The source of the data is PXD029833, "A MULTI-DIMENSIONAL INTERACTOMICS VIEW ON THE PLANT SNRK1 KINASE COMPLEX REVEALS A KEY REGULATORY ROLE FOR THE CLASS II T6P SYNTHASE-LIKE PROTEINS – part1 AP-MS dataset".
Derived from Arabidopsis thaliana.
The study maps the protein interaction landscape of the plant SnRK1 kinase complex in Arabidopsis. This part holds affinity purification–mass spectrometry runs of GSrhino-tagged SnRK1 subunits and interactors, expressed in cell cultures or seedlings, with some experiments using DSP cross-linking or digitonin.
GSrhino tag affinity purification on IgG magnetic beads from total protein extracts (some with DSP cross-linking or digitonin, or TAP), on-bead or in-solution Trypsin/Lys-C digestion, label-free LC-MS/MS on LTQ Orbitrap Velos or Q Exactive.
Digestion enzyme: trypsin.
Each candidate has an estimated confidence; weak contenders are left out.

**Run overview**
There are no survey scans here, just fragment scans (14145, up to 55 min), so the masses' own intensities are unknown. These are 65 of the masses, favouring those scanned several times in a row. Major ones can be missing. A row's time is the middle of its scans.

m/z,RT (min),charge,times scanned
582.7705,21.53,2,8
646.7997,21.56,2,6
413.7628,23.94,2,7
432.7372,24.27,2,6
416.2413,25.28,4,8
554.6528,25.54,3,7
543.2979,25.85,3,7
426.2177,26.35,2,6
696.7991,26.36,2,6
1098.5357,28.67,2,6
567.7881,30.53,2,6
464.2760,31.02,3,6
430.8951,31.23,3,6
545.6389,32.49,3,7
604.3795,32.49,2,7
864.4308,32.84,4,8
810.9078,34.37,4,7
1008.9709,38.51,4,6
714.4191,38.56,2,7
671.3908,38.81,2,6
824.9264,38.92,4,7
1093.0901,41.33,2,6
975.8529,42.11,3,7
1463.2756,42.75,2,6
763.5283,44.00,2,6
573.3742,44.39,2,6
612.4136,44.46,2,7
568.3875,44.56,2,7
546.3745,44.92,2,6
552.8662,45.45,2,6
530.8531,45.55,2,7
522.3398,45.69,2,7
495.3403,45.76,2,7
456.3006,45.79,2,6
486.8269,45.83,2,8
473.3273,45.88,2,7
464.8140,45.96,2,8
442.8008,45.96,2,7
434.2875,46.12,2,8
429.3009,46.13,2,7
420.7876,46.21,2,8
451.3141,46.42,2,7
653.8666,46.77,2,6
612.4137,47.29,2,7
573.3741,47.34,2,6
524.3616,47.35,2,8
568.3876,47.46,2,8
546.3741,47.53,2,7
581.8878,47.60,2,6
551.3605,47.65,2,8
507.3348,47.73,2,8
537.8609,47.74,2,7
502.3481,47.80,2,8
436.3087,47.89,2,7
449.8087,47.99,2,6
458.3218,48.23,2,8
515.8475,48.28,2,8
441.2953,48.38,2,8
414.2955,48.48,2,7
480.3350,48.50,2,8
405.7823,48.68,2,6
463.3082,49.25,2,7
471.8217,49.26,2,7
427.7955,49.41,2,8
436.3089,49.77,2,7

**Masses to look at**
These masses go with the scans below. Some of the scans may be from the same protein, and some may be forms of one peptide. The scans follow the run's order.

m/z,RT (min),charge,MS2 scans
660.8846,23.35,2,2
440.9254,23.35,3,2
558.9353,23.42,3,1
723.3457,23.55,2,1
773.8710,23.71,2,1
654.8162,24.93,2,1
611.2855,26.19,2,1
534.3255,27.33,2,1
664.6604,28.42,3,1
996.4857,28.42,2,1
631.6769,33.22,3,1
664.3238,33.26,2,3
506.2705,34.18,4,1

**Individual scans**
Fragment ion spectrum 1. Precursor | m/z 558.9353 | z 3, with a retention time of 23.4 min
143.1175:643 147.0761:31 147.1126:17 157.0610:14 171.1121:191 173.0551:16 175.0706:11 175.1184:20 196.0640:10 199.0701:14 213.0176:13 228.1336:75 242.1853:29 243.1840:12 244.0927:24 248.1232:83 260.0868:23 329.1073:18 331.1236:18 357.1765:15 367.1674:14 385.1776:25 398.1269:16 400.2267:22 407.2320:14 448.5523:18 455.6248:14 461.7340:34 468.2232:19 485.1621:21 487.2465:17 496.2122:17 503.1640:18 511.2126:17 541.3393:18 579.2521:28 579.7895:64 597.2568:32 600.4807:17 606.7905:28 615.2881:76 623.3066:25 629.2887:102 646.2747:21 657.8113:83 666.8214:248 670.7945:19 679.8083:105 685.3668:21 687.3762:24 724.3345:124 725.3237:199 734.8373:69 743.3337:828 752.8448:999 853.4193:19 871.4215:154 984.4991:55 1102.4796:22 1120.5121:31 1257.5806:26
Fragment assignments: a2 at 143.1175; y1 at 147.0761; internal-SS-H2O at 157.0610; b2 at 171.1121; internal-GD at 173.0551; internal-SS at 175.0706; b3 at 228.1336; internal-LK at 242.1853; y2 at 248.1232; internal-GDS at 260.0868; y3-H2O at 367.1674; y3 at 385.1776; internal-PSSSH at 496.2122; y11 2+ at 579.7895; internal-PSSSHT at 597.2568; y12 2+ at 623.3066; y6 at 646.2747; y13-H2O 2+ at 657.8113; y13 2+ at 666.8214; y14 2+ at 724.3345; y7-H2O at 725.3237; y7 at 743.3337; y15 2+ at 752.8448; y8-H2O at 853.4193; y8 at 871.4215; y9 at 984.4991
Candidates, best first:
  GLGDSSSSLKPSSSHTQ	99%
Protein: Probable alpha,alpha-trehalose-phosphate synthase [UDP-forming] 8 (TPS8, Q0WUI9)

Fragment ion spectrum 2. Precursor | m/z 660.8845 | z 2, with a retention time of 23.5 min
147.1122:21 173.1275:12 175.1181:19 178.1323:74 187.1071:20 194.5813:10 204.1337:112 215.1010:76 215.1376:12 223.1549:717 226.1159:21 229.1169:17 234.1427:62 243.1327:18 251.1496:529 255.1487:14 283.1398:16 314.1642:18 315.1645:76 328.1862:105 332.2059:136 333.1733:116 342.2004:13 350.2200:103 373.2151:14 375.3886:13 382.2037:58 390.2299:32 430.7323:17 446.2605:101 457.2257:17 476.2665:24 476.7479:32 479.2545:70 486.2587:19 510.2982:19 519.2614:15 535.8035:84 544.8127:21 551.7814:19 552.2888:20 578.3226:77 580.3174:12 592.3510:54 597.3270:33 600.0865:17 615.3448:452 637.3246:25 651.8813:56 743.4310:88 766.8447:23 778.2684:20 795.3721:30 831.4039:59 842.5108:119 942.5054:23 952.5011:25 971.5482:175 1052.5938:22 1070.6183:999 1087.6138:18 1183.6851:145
Fragment assignments: y1 at 147.1122; internal-VS at 187.1071; a2 at 223.1549; internal-PQ at 226.1159; internal-VE at 229.1169; y2 at 234.1427; b2 at 251.1496; internal-PQG at 283.1398; internal-VEV at 328.1862; b3-H2O at 332.2059; internal-IVE at 342.2004; b3 at 350.2200; y4-NH3 at 373.2151; internal-PQGV at 382.2037; y4 at 390.2299; b4 at 479.2545; b9-NH3 2+ at 486.2587; y10 2+ at 535.8035; b5 at 578.3226; y11 2+ at 592.3510; y6-H2O at 597.3270; y6 at 615.3448; precursor-H2O 2+ at 651.8813; y7 at 743.4310; y8 at 842.5108; y9 at 971.5482; y10-H2O at 1052.5938; y10 at 1070.6183; b10 at 1087.6138; y11 at 1183.6851
Candidates, best first:
  HIVEVKPQGVSK	99%
Protein: Probable alpha,alpha-trehalose-phosphate synthase [UDP-forming] 8 (TPS8, Q0WUI9) (or a close relative)

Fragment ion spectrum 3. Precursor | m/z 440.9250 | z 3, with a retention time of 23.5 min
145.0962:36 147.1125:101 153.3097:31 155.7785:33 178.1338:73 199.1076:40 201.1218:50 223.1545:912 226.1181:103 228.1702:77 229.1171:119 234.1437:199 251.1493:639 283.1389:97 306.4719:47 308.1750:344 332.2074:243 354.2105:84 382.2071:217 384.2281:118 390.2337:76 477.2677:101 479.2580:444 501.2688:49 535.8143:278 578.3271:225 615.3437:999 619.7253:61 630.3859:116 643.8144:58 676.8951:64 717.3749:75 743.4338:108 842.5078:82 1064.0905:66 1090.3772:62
Same neutral mass as scan 2, at another charge and at about the same time. Recurring here: that scan's b5, y1, y2, y4, y6, y7, y8 and y10 2+.
Fragment assignments: y1 at 147.1125; internal-VE-CO at 201.1218; a2 at 223.1545; internal-PQ at 226.1181; internal-VK at 228.1702; internal-VE at 229.1171; y2 at 234.1437; b2 at 251.1493; internal-PQG at 283.1389; y6 2+ at 308.1750; b3-H2O at 332.2074; internal-KPQ at 354.2105; internal-PQGV at 382.2071; y4 at 390.2337; y9-H2O 2+ at 477.2677; b4 at 479.2580; y5-NH3 at 501.2688; y10 2+ at 535.8143; b5 at 578.3271; y6 at 615.3437; y7 at 743.4338; y8 at 842.5078
Candidates, best first:
  HIVEVKPQGVSK	99%
Protein: Probable alpha,alpha-trehalose-phosphate synthase [UDP-forming] 8 (TPS8, Q0WUI9) (or a close relative)

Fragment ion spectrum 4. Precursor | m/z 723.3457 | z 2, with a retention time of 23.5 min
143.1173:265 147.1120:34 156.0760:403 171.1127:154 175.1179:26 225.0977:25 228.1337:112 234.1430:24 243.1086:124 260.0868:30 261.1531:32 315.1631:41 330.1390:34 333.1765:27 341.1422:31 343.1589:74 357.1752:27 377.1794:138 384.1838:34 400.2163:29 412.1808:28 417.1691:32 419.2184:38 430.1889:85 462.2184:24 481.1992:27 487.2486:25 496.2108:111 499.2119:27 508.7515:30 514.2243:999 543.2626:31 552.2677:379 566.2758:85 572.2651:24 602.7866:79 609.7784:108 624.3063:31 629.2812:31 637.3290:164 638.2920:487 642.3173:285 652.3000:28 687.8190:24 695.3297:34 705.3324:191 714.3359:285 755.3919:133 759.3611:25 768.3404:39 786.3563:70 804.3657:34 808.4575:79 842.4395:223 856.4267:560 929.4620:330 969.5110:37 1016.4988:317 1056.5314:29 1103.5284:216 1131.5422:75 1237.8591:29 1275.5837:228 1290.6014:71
Relative to scan 1, this peptide measures about 229.11 Da lighter. Recurring here: scan 1's b2 and b3. Shifted by that mass: scan 1's y3 to 156.0760 (y1 here), y6 to 417.1691 (y4 here), y7 to 514.2243 (y5 here), y8 to 642.3173 (y6 here), y9 to 755.3919 (y7 here).
Fragment assignments: a2 at 143.1173; y1 at 156.0760; b2 at 171.1127; y2-H2O at 225.0977; b3 at 228.1337; y2 at 243.1086; internal-GDS at 260.0868; a4 at 315.1631; y3 at 330.1390; b4 at 343.1589; internal-KPSS at 400.2163; b5-H2O at 412.1808; y4 at 417.1691; b5 at 430.1889; y5-H2O at 496.2108; b6-H2O at 499.2119; y10 2+ at 508.7515; y5 at 514.2243; y11-H2O 2+ at 543.2626; y11 2+ at 552.2677; y12 2+ at 609.7784; y6-H2O at 624.3063; y13-H2O 2+ at 629.2812; y13 2+ at 638.2920; y6 at 642.3173; precursor-H2O 2+ at 714.3359; y7 at 755.3919; b9-H2O at 786.3563; b9 at 804.3657; y8 at 842.4395; y9 at 929.4620; y10 at 1016.4988; y11 at 1103.5284; y13 at 1275.5837; b14 at 1290.6014
Candidates, best first:
  GLGDSSSSLKPSSSH	99%
Protein: Probable alpha,alpha-trehalose-phosphate synthase [UDP-forming] 8 (TPS8, Q0WUI9)

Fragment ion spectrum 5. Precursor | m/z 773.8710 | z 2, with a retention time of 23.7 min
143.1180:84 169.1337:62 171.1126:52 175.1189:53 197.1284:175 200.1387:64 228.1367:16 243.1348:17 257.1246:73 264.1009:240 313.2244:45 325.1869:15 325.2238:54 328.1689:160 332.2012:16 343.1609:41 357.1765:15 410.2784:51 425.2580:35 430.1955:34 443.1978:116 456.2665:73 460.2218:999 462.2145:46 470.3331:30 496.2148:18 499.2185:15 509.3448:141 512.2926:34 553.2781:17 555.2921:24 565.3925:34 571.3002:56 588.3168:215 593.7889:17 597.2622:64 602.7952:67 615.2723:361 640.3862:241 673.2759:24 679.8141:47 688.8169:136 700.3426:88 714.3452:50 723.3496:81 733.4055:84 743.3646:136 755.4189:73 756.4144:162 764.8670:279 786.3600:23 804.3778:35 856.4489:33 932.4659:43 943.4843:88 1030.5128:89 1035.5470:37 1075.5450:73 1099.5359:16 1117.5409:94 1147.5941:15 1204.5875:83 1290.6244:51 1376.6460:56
Compared with scan 4, this peptide measures about 101.05 Da heavier. Shared peaks include scan 4's b2, b3, b4, b5, b9 and b14. Shifted by that mass: that scan's y1 to 257.1246 (y2 here), y5 to 615.2723 (y6 here), y6 to 743.3646 (y7 here), y7 to 856.4489 (y8 here), y8 to 943.4843 (y9 here).
Fragment assignments: a2 at 143.1180; b2 at 171.1126; a3 at 200.1387; b3 at 228.1367; y2 at 257.1246; b4 at 343.1609; b5 at 430.1955; internal-PSSSH at 496.2148; b6-H2O at 499.2185; b13-NH3 2+ at 593.7889; y6-H2O at 597.2622; y12 2+ at 602.7952; y6 at 615.2723; b8-H2O at 673.2759; y14-H2O 2+ at 679.8141; y14 2+ at 688.8169; b15 2+ at 714.3452; y7 at 743.3646; precursor-H2O 2+ at 764.8670; b9-H2O at 786.3600; b9 at 804.3778; y8 at 856.4489; b10 at 932.4659; y9 at 943.4843; y10 at 1030.5128; b12-NH3 at 1099.5359; y11 at 1117.5409; y12 at 1204.5875; b14 at 1290.6244; y14 at 1376.6460
Candidates, best first:
  GLGDSSSSLKPSSSHT	99%
Protein: Probable alpha,alpha-trehalose-phosphate synthase [UDP-forming] 8 (TPS8, Q0WUI9)

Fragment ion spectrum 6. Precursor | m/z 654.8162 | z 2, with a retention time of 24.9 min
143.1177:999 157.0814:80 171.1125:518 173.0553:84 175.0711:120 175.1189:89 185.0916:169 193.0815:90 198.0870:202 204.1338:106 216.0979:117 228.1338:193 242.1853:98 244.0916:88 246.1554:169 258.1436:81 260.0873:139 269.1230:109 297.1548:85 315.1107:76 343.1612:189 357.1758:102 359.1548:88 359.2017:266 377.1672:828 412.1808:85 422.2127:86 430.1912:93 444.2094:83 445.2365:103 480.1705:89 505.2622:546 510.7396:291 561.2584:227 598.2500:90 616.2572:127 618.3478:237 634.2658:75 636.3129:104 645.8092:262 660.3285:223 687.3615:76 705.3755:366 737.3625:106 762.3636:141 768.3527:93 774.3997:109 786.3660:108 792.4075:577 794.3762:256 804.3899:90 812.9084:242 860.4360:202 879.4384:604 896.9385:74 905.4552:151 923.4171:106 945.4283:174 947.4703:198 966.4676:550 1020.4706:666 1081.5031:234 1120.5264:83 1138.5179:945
Relative to scan 4, this peptide measures about 137.06 Da lighter. Recurring here: that scan's b2, b3, b4 and b5. Shifted by that mass: that scan's y3 to 193.0815 (y2 here), y5 to 377.1672 (y4 here), y6 to 505.2622 (y5 here), y7 to 618.3478 (y6 here), y8 to 705.3755 (y7 here).
Fragment assignments: a2 at 143.1177; b2 at 171.1125; internal-GD at 173.0553; y2-H2O at 175.0711; internal-PS at 185.0916; y2 at 193.0815; b3 at 228.1338; internal-LK at 242.1853; internal-GDS at 260.0873; b4 at 343.1612; y4-H2O at 359.1548; y4 at 377.1672; b5-H2O at 412.1808; b5 at 430.1912; y5 at 505.2622; y6 at 618.3478; precursor-H2O 2+ at 645.8092; y7-H2O at 687.3615; y7 at 705.3755; y8-H2O at 774.3997; b9-H2O at 786.3660; y8 at 792.4075; y9 at 879.4384; y10 at 966.4676; y11 at 1081.5031; y12 at 1138.5179
Candidates, best first:
  GLGDSSSSLKPSSS	99%
Protein: Probable alpha,alpha-trehalose-phosphate synthase [UDP-forming] 8 (TPS8, Q0WUI9)

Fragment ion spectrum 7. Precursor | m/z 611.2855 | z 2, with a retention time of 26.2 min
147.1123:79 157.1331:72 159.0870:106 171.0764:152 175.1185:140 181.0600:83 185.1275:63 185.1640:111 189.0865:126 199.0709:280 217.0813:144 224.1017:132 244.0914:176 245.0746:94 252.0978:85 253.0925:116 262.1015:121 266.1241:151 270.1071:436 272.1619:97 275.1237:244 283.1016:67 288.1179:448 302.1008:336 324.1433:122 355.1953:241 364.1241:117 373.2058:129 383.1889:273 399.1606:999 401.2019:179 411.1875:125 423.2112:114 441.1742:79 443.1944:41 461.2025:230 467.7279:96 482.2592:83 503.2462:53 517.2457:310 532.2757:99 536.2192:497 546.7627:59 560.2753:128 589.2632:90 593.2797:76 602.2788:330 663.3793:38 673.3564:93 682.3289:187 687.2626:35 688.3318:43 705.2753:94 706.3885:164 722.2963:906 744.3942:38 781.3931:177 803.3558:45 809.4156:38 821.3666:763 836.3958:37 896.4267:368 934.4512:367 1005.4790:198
Fragment assignments: internal-AL-CO at 157.1331; internal-AL at 185.1275; a2 at 189.0865; b2-H2O at 199.0709; b2 at 217.0813; y2-H2O at 244.0914; y2-NH3 at 245.0746; y2 at 262.1015; internal-HQ at 266.1241; b3-H2O at 270.1071; internal-SAL at 272.1619; internal-HH at 275.1237; b3 at 288.1179; internal-WH at 324.1433; a4 at 373.2058; b4-H2O at 383.1889; y3 at 399.1606; b4 at 401.2019; y6 2+ at 411.1875; internal-VWH at 423.2112; internal-WHH at 461.2025; y7 2+ at 467.7279; b5-H2O at 482.2592; y8 2+ at 503.2462; y4 at 536.2192; y9 2+ at 546.7627; internal-WHHQ at 589.2632; precursor-H2O 2+ at 602.2788; y5-NH3 at 705.2753; y5 at 722.2963; y6-H2O at 803.3558; y6 at 821.3666; y7 at 934.4512; y8 at 1005.4790
Candidates, best first:
  ESALVWHHQD	99%
Protein: Probable alpha,alpha-trehalose-phosphate synthase [UDP-forming] 8 (TPS8, Q0WUI9) (or a close relative)

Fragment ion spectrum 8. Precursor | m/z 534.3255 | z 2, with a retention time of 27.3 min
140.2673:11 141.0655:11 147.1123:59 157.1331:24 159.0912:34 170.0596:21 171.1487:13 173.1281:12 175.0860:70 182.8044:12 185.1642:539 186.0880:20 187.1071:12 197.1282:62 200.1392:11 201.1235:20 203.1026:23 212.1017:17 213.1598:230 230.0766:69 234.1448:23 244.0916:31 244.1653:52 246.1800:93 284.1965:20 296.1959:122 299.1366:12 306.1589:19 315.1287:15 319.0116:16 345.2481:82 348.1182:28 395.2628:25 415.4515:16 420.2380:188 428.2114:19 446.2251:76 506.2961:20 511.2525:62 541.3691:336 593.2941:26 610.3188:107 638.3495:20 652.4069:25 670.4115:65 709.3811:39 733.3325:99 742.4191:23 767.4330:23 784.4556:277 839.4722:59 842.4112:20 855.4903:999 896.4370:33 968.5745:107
Fragment assignments: y1 at 147.1123; a2 at 185.1642; internal-AN at 186.0880; internal-PV at 197.1282; b2 at 213.1598; internal-NE at 244.0916; y2 at 246.1800; b3 at 284.1965; internal-PVV at 296.1959; internal-ANE at 315.1287; y3 at 345.2481; internal-PVVV at 395.2628; internal-LANE at 428.2114; y5 at 541.3691; y6-H2O at 652.4069; y6 at 670.4115; y7-NH3 at 767.4330; y7 at 784.4556; y8 at 855.4903; y9 at 968.5745
Candidates, best first:
  VLANEPVVVK	99%
Protein: Probable alpha,alpha-trehalose-phosphate synthase [UDP-forming] 8 (TPS8, Q0WUI9) (or a close relative)

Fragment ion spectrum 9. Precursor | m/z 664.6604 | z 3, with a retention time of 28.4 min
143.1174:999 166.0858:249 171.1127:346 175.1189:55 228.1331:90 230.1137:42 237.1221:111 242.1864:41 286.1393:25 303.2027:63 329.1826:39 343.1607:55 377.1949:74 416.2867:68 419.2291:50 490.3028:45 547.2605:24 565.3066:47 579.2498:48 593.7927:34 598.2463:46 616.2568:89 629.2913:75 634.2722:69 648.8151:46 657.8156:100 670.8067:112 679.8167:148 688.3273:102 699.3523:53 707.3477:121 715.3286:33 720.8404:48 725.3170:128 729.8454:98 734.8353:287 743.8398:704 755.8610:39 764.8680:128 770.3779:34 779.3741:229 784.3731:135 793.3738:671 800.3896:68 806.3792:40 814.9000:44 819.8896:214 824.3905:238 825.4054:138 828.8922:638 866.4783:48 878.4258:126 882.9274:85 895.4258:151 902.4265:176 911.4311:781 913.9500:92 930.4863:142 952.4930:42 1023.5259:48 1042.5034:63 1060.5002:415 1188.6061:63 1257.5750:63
Against scan 1, this peptide measures about 317.18 Da heavier. The peaks in common include that scan's b2 and b3. Moved by the same mass, divided by the ion's charge: scan 1's y7 to 1060.5002 (y10 here), y8 to 1188.6061 (y11 here), y13 2+ to 825.4054 (y16 2+ here), y14 2+ to 882.9274 (y17 2+ here), y15 2+ to 911.4311 (y18 2+ here).
Fragment assignments: a2 at 143.1174; y1 at 166.0858; b2 at 171.1127; b3 at 228.1331; internal-TQ at 230.1137; y2 at 237.1221; internal-LK at 242.1864; internal-LGD at 286.1393; internal-TQV at 329.1826; b4 at 343.1607; b16-H2O 2+ at 755.8610; b16 2+ at 764.8680; b17-H2O 2+ at 819.8896; y16 2+ at 825.4054; b17 2+ at 828.8922; b18 2+ at 878.4258; y17 2+ at 882.9274; y18-H2O 2+ at 902.4265; y18 2+ at 911.4311; b19 2+ at 913.9500; y10-H2O at 1042.5034; y10 at 1060.5002; y11 at 1188.6061
Candidates, best first:
  GLGDSSSSLKPSSSHTQVAF	99%
Protein: Probable alpha,alpha-trehalose-phosphate synthase [UDP-forming] 8 (TPS8, Q0WUI9)

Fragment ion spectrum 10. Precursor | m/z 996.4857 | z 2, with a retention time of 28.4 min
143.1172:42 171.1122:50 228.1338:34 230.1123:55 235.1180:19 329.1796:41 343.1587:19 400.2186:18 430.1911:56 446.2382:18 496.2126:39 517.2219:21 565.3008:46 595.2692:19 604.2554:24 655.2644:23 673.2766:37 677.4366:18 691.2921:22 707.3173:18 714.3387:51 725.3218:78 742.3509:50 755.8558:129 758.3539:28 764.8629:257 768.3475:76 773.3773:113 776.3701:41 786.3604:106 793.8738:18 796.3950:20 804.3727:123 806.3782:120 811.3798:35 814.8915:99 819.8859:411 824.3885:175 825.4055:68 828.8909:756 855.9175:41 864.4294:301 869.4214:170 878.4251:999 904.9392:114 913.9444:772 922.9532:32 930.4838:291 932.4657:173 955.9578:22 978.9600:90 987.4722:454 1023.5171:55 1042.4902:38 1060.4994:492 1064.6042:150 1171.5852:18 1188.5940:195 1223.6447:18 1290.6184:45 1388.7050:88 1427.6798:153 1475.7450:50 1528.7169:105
The same neutral mass as scan 9, in a different charge state and at about the same time. Shared peaks include scan 9's b4, b16 2+, b17 2+, b18 2+, b19 2+, y10, y11 and y16 2+.
Fragment assignments: a2 at 143.1172; b2 at 171.1122; b3 at 228.1338; internal-TQ at 230.1123; internal-TQV at 329.1796; b4 at 343.1587; internal-KPSS at 400.2186; b5 at 430.1911; y4-H2O at 446.2382; internal-PSSSH at 496.2126; b6 at 517.2219; y5 at 565.3008; b7 at 604.2554; b8-H2O at 673.2766; b8 at 691.2921; b15 2+ at 714.3387; b16-H2O 2+ at 755.8558; b16 2+ at 764.8629; y15-NH3 2+ at 773.3773; a9 at 776.3701; b9-H2O at 786.3604; b9 at 804.3727; b17-H2O 2+ at 819.8859; y16 2+ at 825.4055; b17 2+ at 828.8909; b18-H2O 2+ at 869.4214; b18 2+ at 878.4251; b19-H2O 2+ at 904.9392; b19 2+ at 913.9444; b10 at 932.4657; precursor-H2O 2+ at 987.4722; y10-H2O at 1042.4902; y10 at 1060.4994; y11 at 1188.5940; b14 at 1290.6184; y13 at 1388.7050; b15 at 1427.6798; y14 at 1475.7450; b16 at 1528.7169
Candidates, best first:
  GLGDSSSSLKPSSSHTQVAF	99%
Protein: Probable alpha,alpha-trehalose-phosphate synthase [UDP-forming] 8 (TPS8, Q0WUI9)

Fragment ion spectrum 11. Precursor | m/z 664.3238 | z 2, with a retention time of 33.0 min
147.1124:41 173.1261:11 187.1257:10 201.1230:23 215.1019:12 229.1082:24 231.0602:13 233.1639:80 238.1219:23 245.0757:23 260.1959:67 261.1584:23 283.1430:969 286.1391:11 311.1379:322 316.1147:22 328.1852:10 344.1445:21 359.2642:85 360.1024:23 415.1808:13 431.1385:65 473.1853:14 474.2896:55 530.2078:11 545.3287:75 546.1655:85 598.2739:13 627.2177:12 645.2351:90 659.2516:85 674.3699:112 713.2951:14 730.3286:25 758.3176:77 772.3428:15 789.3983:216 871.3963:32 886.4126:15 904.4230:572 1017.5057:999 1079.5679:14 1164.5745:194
Fragment assignments: y1 at 147.1124; internal-DV at 215.1019; internal-DD at 231.0602; internal-FL-CO at 233.1639; internal-DE at 245.0757; y2 at 260.1959; internal-FL at 261.1584; a2 at 283.1430; internal-ADV at 286.1391; b2 at 311.1379; internal-DEA at 316.1147; internal-DVL at 328.1852; internal-LDD at 344.1445; y3 at 359.2642; internal-DDE at 360.1024; internal-EADV at 415.1808; internal-DDEA at 431.1385; internal-LDDE at 473.1853; y4 at 474.2896; y5 at 545.3287; y6 at 674.3699; y7 at 789.3983; y8-H2O at 886.4126; y8 at 904.4230; y9 at 1017.5057; y10 at 1164.5745
Candidates, best first:
  YFLDDEADVLK	99%
Protein: Probable alpha,alpha-trehalose-phosphate synthase [UDP-forming] 8 (TPS8, Q0WUI9)

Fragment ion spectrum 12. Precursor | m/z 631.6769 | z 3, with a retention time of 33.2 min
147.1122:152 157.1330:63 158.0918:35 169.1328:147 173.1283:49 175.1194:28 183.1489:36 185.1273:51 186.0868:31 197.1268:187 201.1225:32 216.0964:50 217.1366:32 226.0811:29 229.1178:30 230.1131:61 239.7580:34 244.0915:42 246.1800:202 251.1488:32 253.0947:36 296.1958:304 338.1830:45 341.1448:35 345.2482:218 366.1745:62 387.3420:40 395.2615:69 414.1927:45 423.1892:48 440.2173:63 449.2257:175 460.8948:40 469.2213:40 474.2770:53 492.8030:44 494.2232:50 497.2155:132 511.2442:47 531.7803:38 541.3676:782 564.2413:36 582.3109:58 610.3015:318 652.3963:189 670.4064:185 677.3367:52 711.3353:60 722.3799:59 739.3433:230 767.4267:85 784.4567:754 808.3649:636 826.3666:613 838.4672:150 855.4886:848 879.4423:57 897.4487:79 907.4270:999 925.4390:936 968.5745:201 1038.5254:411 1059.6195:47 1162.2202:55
Compared with scan 8, the neutral mass is about 825.37 Da heavier. Recurring here: that scan's y1, y2, y3, y5, y6, y7, y8 and y9. Shifted by that mass: scan 8's b2 to 1038.5254 (b9 here).
Fragment assignments: y1 at 147.1122; internal-LA-CO at 157.1330; internal-AN-CO at 158.0918; internal-PV-CO at 169.1328; y3 2+ at 173.1283; internal-LA at 185.1273; internal-AN at 186.0868; internal-PV at 197.1268; internal-LD-CO at 201.1225; internal-NE-CO at 216.0964; a2 at 217.1366; internal-NE-H2O at 226.0811; internal-LD at 229.1178; internal-NE at 244.0915; y2 at 246.1800; internal-HL at 251.1488; internal-PVV at 296.1958; internal-NEP at 341.1448; y3 at 345.2482; internal-LDH at 366.1745; internal-PVVV at 395.2615; a4 at 469.2213; b4 at 497.2155; y5 at 541.3676; b5 at 610.3015; y6-H2O at 652.3963; y6 at 670.4064; b6 at 739.3433; y14 2+ at 767.4267; y7 at 784.4567; b7-H2O at 808.3649; b7 at 826.3666; y8-NH3 at 838.4672; y8 at 855.4886; a8 at 897.4487; b8-H2O at 907.4270; b8 at 925.4390; y9 at 968.5745; b9 at 1038.5254
Candidates, best first:
  MLDHLESVLANEPVVVK	99%
Protein: Probable alpha,alpha-trehalose-phosphate synthase [UDP-forming] 8 (TPS8, Q0WUI9)

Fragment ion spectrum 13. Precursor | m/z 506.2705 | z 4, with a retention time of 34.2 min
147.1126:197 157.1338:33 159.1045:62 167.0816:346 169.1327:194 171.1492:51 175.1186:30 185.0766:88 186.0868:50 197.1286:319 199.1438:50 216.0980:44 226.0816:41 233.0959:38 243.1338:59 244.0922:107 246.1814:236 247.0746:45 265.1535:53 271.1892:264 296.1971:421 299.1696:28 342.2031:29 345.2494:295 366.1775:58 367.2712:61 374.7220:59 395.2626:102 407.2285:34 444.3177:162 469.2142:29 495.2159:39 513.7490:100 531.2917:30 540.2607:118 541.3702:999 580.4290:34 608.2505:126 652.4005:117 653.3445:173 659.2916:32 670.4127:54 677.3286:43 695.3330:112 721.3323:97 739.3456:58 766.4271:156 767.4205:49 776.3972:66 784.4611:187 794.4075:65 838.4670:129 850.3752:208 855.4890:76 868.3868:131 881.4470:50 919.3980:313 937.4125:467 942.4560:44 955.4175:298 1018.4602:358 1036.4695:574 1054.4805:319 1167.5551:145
Against scan 12, the neutral mass is about 129.04 Da heavier. The peaks in common include that scan's y1, y2, y3, y5, y6, y7 and y8. Shifted by that mass: scan 12's b5 to 739.3456 (b6 here), b6 to 868.3868 (b7 here), b7 to 955.4175 (b8 here), b8 to 1054.4805 (b9 here).
Fragment assignments: y1 at 147.1126; internal-PV-CO at 169.1327; internal-VV-CO at 171.1492; internal-AN at 186.0868; internal-PV at 197.1286; internal-VV at 199.1438; internal-NE-CO at 216.0980; internal-NE-H2O at 226.0816; a2 at 233.0959; internal-LE at 243.1338; internal-NE at 244.0922; y2 at 246.1814; y5 2+ at 271.1892; internal-PVV at 296.1971; internal-LAN at 299.1696; y3 at 345.2494; internal-LDH at 366.1775; internal-PVVV at 395.2626; y4 at 444.3177; internal-DHLE at 495.2159; y5 at 541.3702; b5-H2O at 608.2505; y6-H2O at 652.4005; y6 at 670.4127; b6-H2O at 721.3323; b6 at 739.3456; y7 at 784.4611; y8-NH3 at 838.4670; b7-H2O at 850.3752; y8 at 855.4890; b7 at 868.3868; b8-H2O at 937.4125; b8 at 955.4175; b9-H2O at 1036.4695; b9 at 1054.4805
Candidates, best first:
  EMLDHLESVLANEPVVVK	99%
Protein: Probable alpha,alpha-trehalose-phosphate synthase [UDP-forming] 8 (TPS8, Q0WUI9)

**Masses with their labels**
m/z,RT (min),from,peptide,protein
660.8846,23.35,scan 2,HIVEVKPQGVSK,TPS8 (or a close relative)
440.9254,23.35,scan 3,HIVEVKPQGVSK,TPS8 (or a close relative)
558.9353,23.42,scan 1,GLGDSSSSLKPSSSHTQ,TPS8
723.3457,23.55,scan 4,GLGDSSSSLKPSSSH,TPS8
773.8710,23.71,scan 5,GLGDSSSSLKPSSSHT,TPS8
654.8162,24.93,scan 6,GLGDSSSSLKPSSS,TPS8
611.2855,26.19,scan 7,ESALVWHHQD,TPS8 (or a close relative)
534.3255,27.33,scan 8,VLANEPVVVK,TPS8 (or a close relative)
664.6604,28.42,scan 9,GLGDSSSSLKPSSSHTQVAF,TPS8
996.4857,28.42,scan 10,GLGDSSSSLKPSSSHTQVAF,TPS8
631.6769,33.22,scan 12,MLDHLESVLANEPVVVK,TPS8
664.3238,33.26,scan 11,YFLDDEADVLK,TPS8
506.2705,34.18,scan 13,EMLDHLESVLANEPVVVK,TPS8

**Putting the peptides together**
- Scans 1, 2, 3, 4, 5, 6, 7, 8, 9, 10, 11, 12 and 13: 11 peptides of Probable alpha,alpha-trehalose-phosphate synthase [UDP-forming] 8 (TPS8, Q0WUI9). These scans cover residues 700-709, 721-738, 742-753, 819-829 and 833-852 of its 856 residues. 3 of the peptides could also come from a close relative.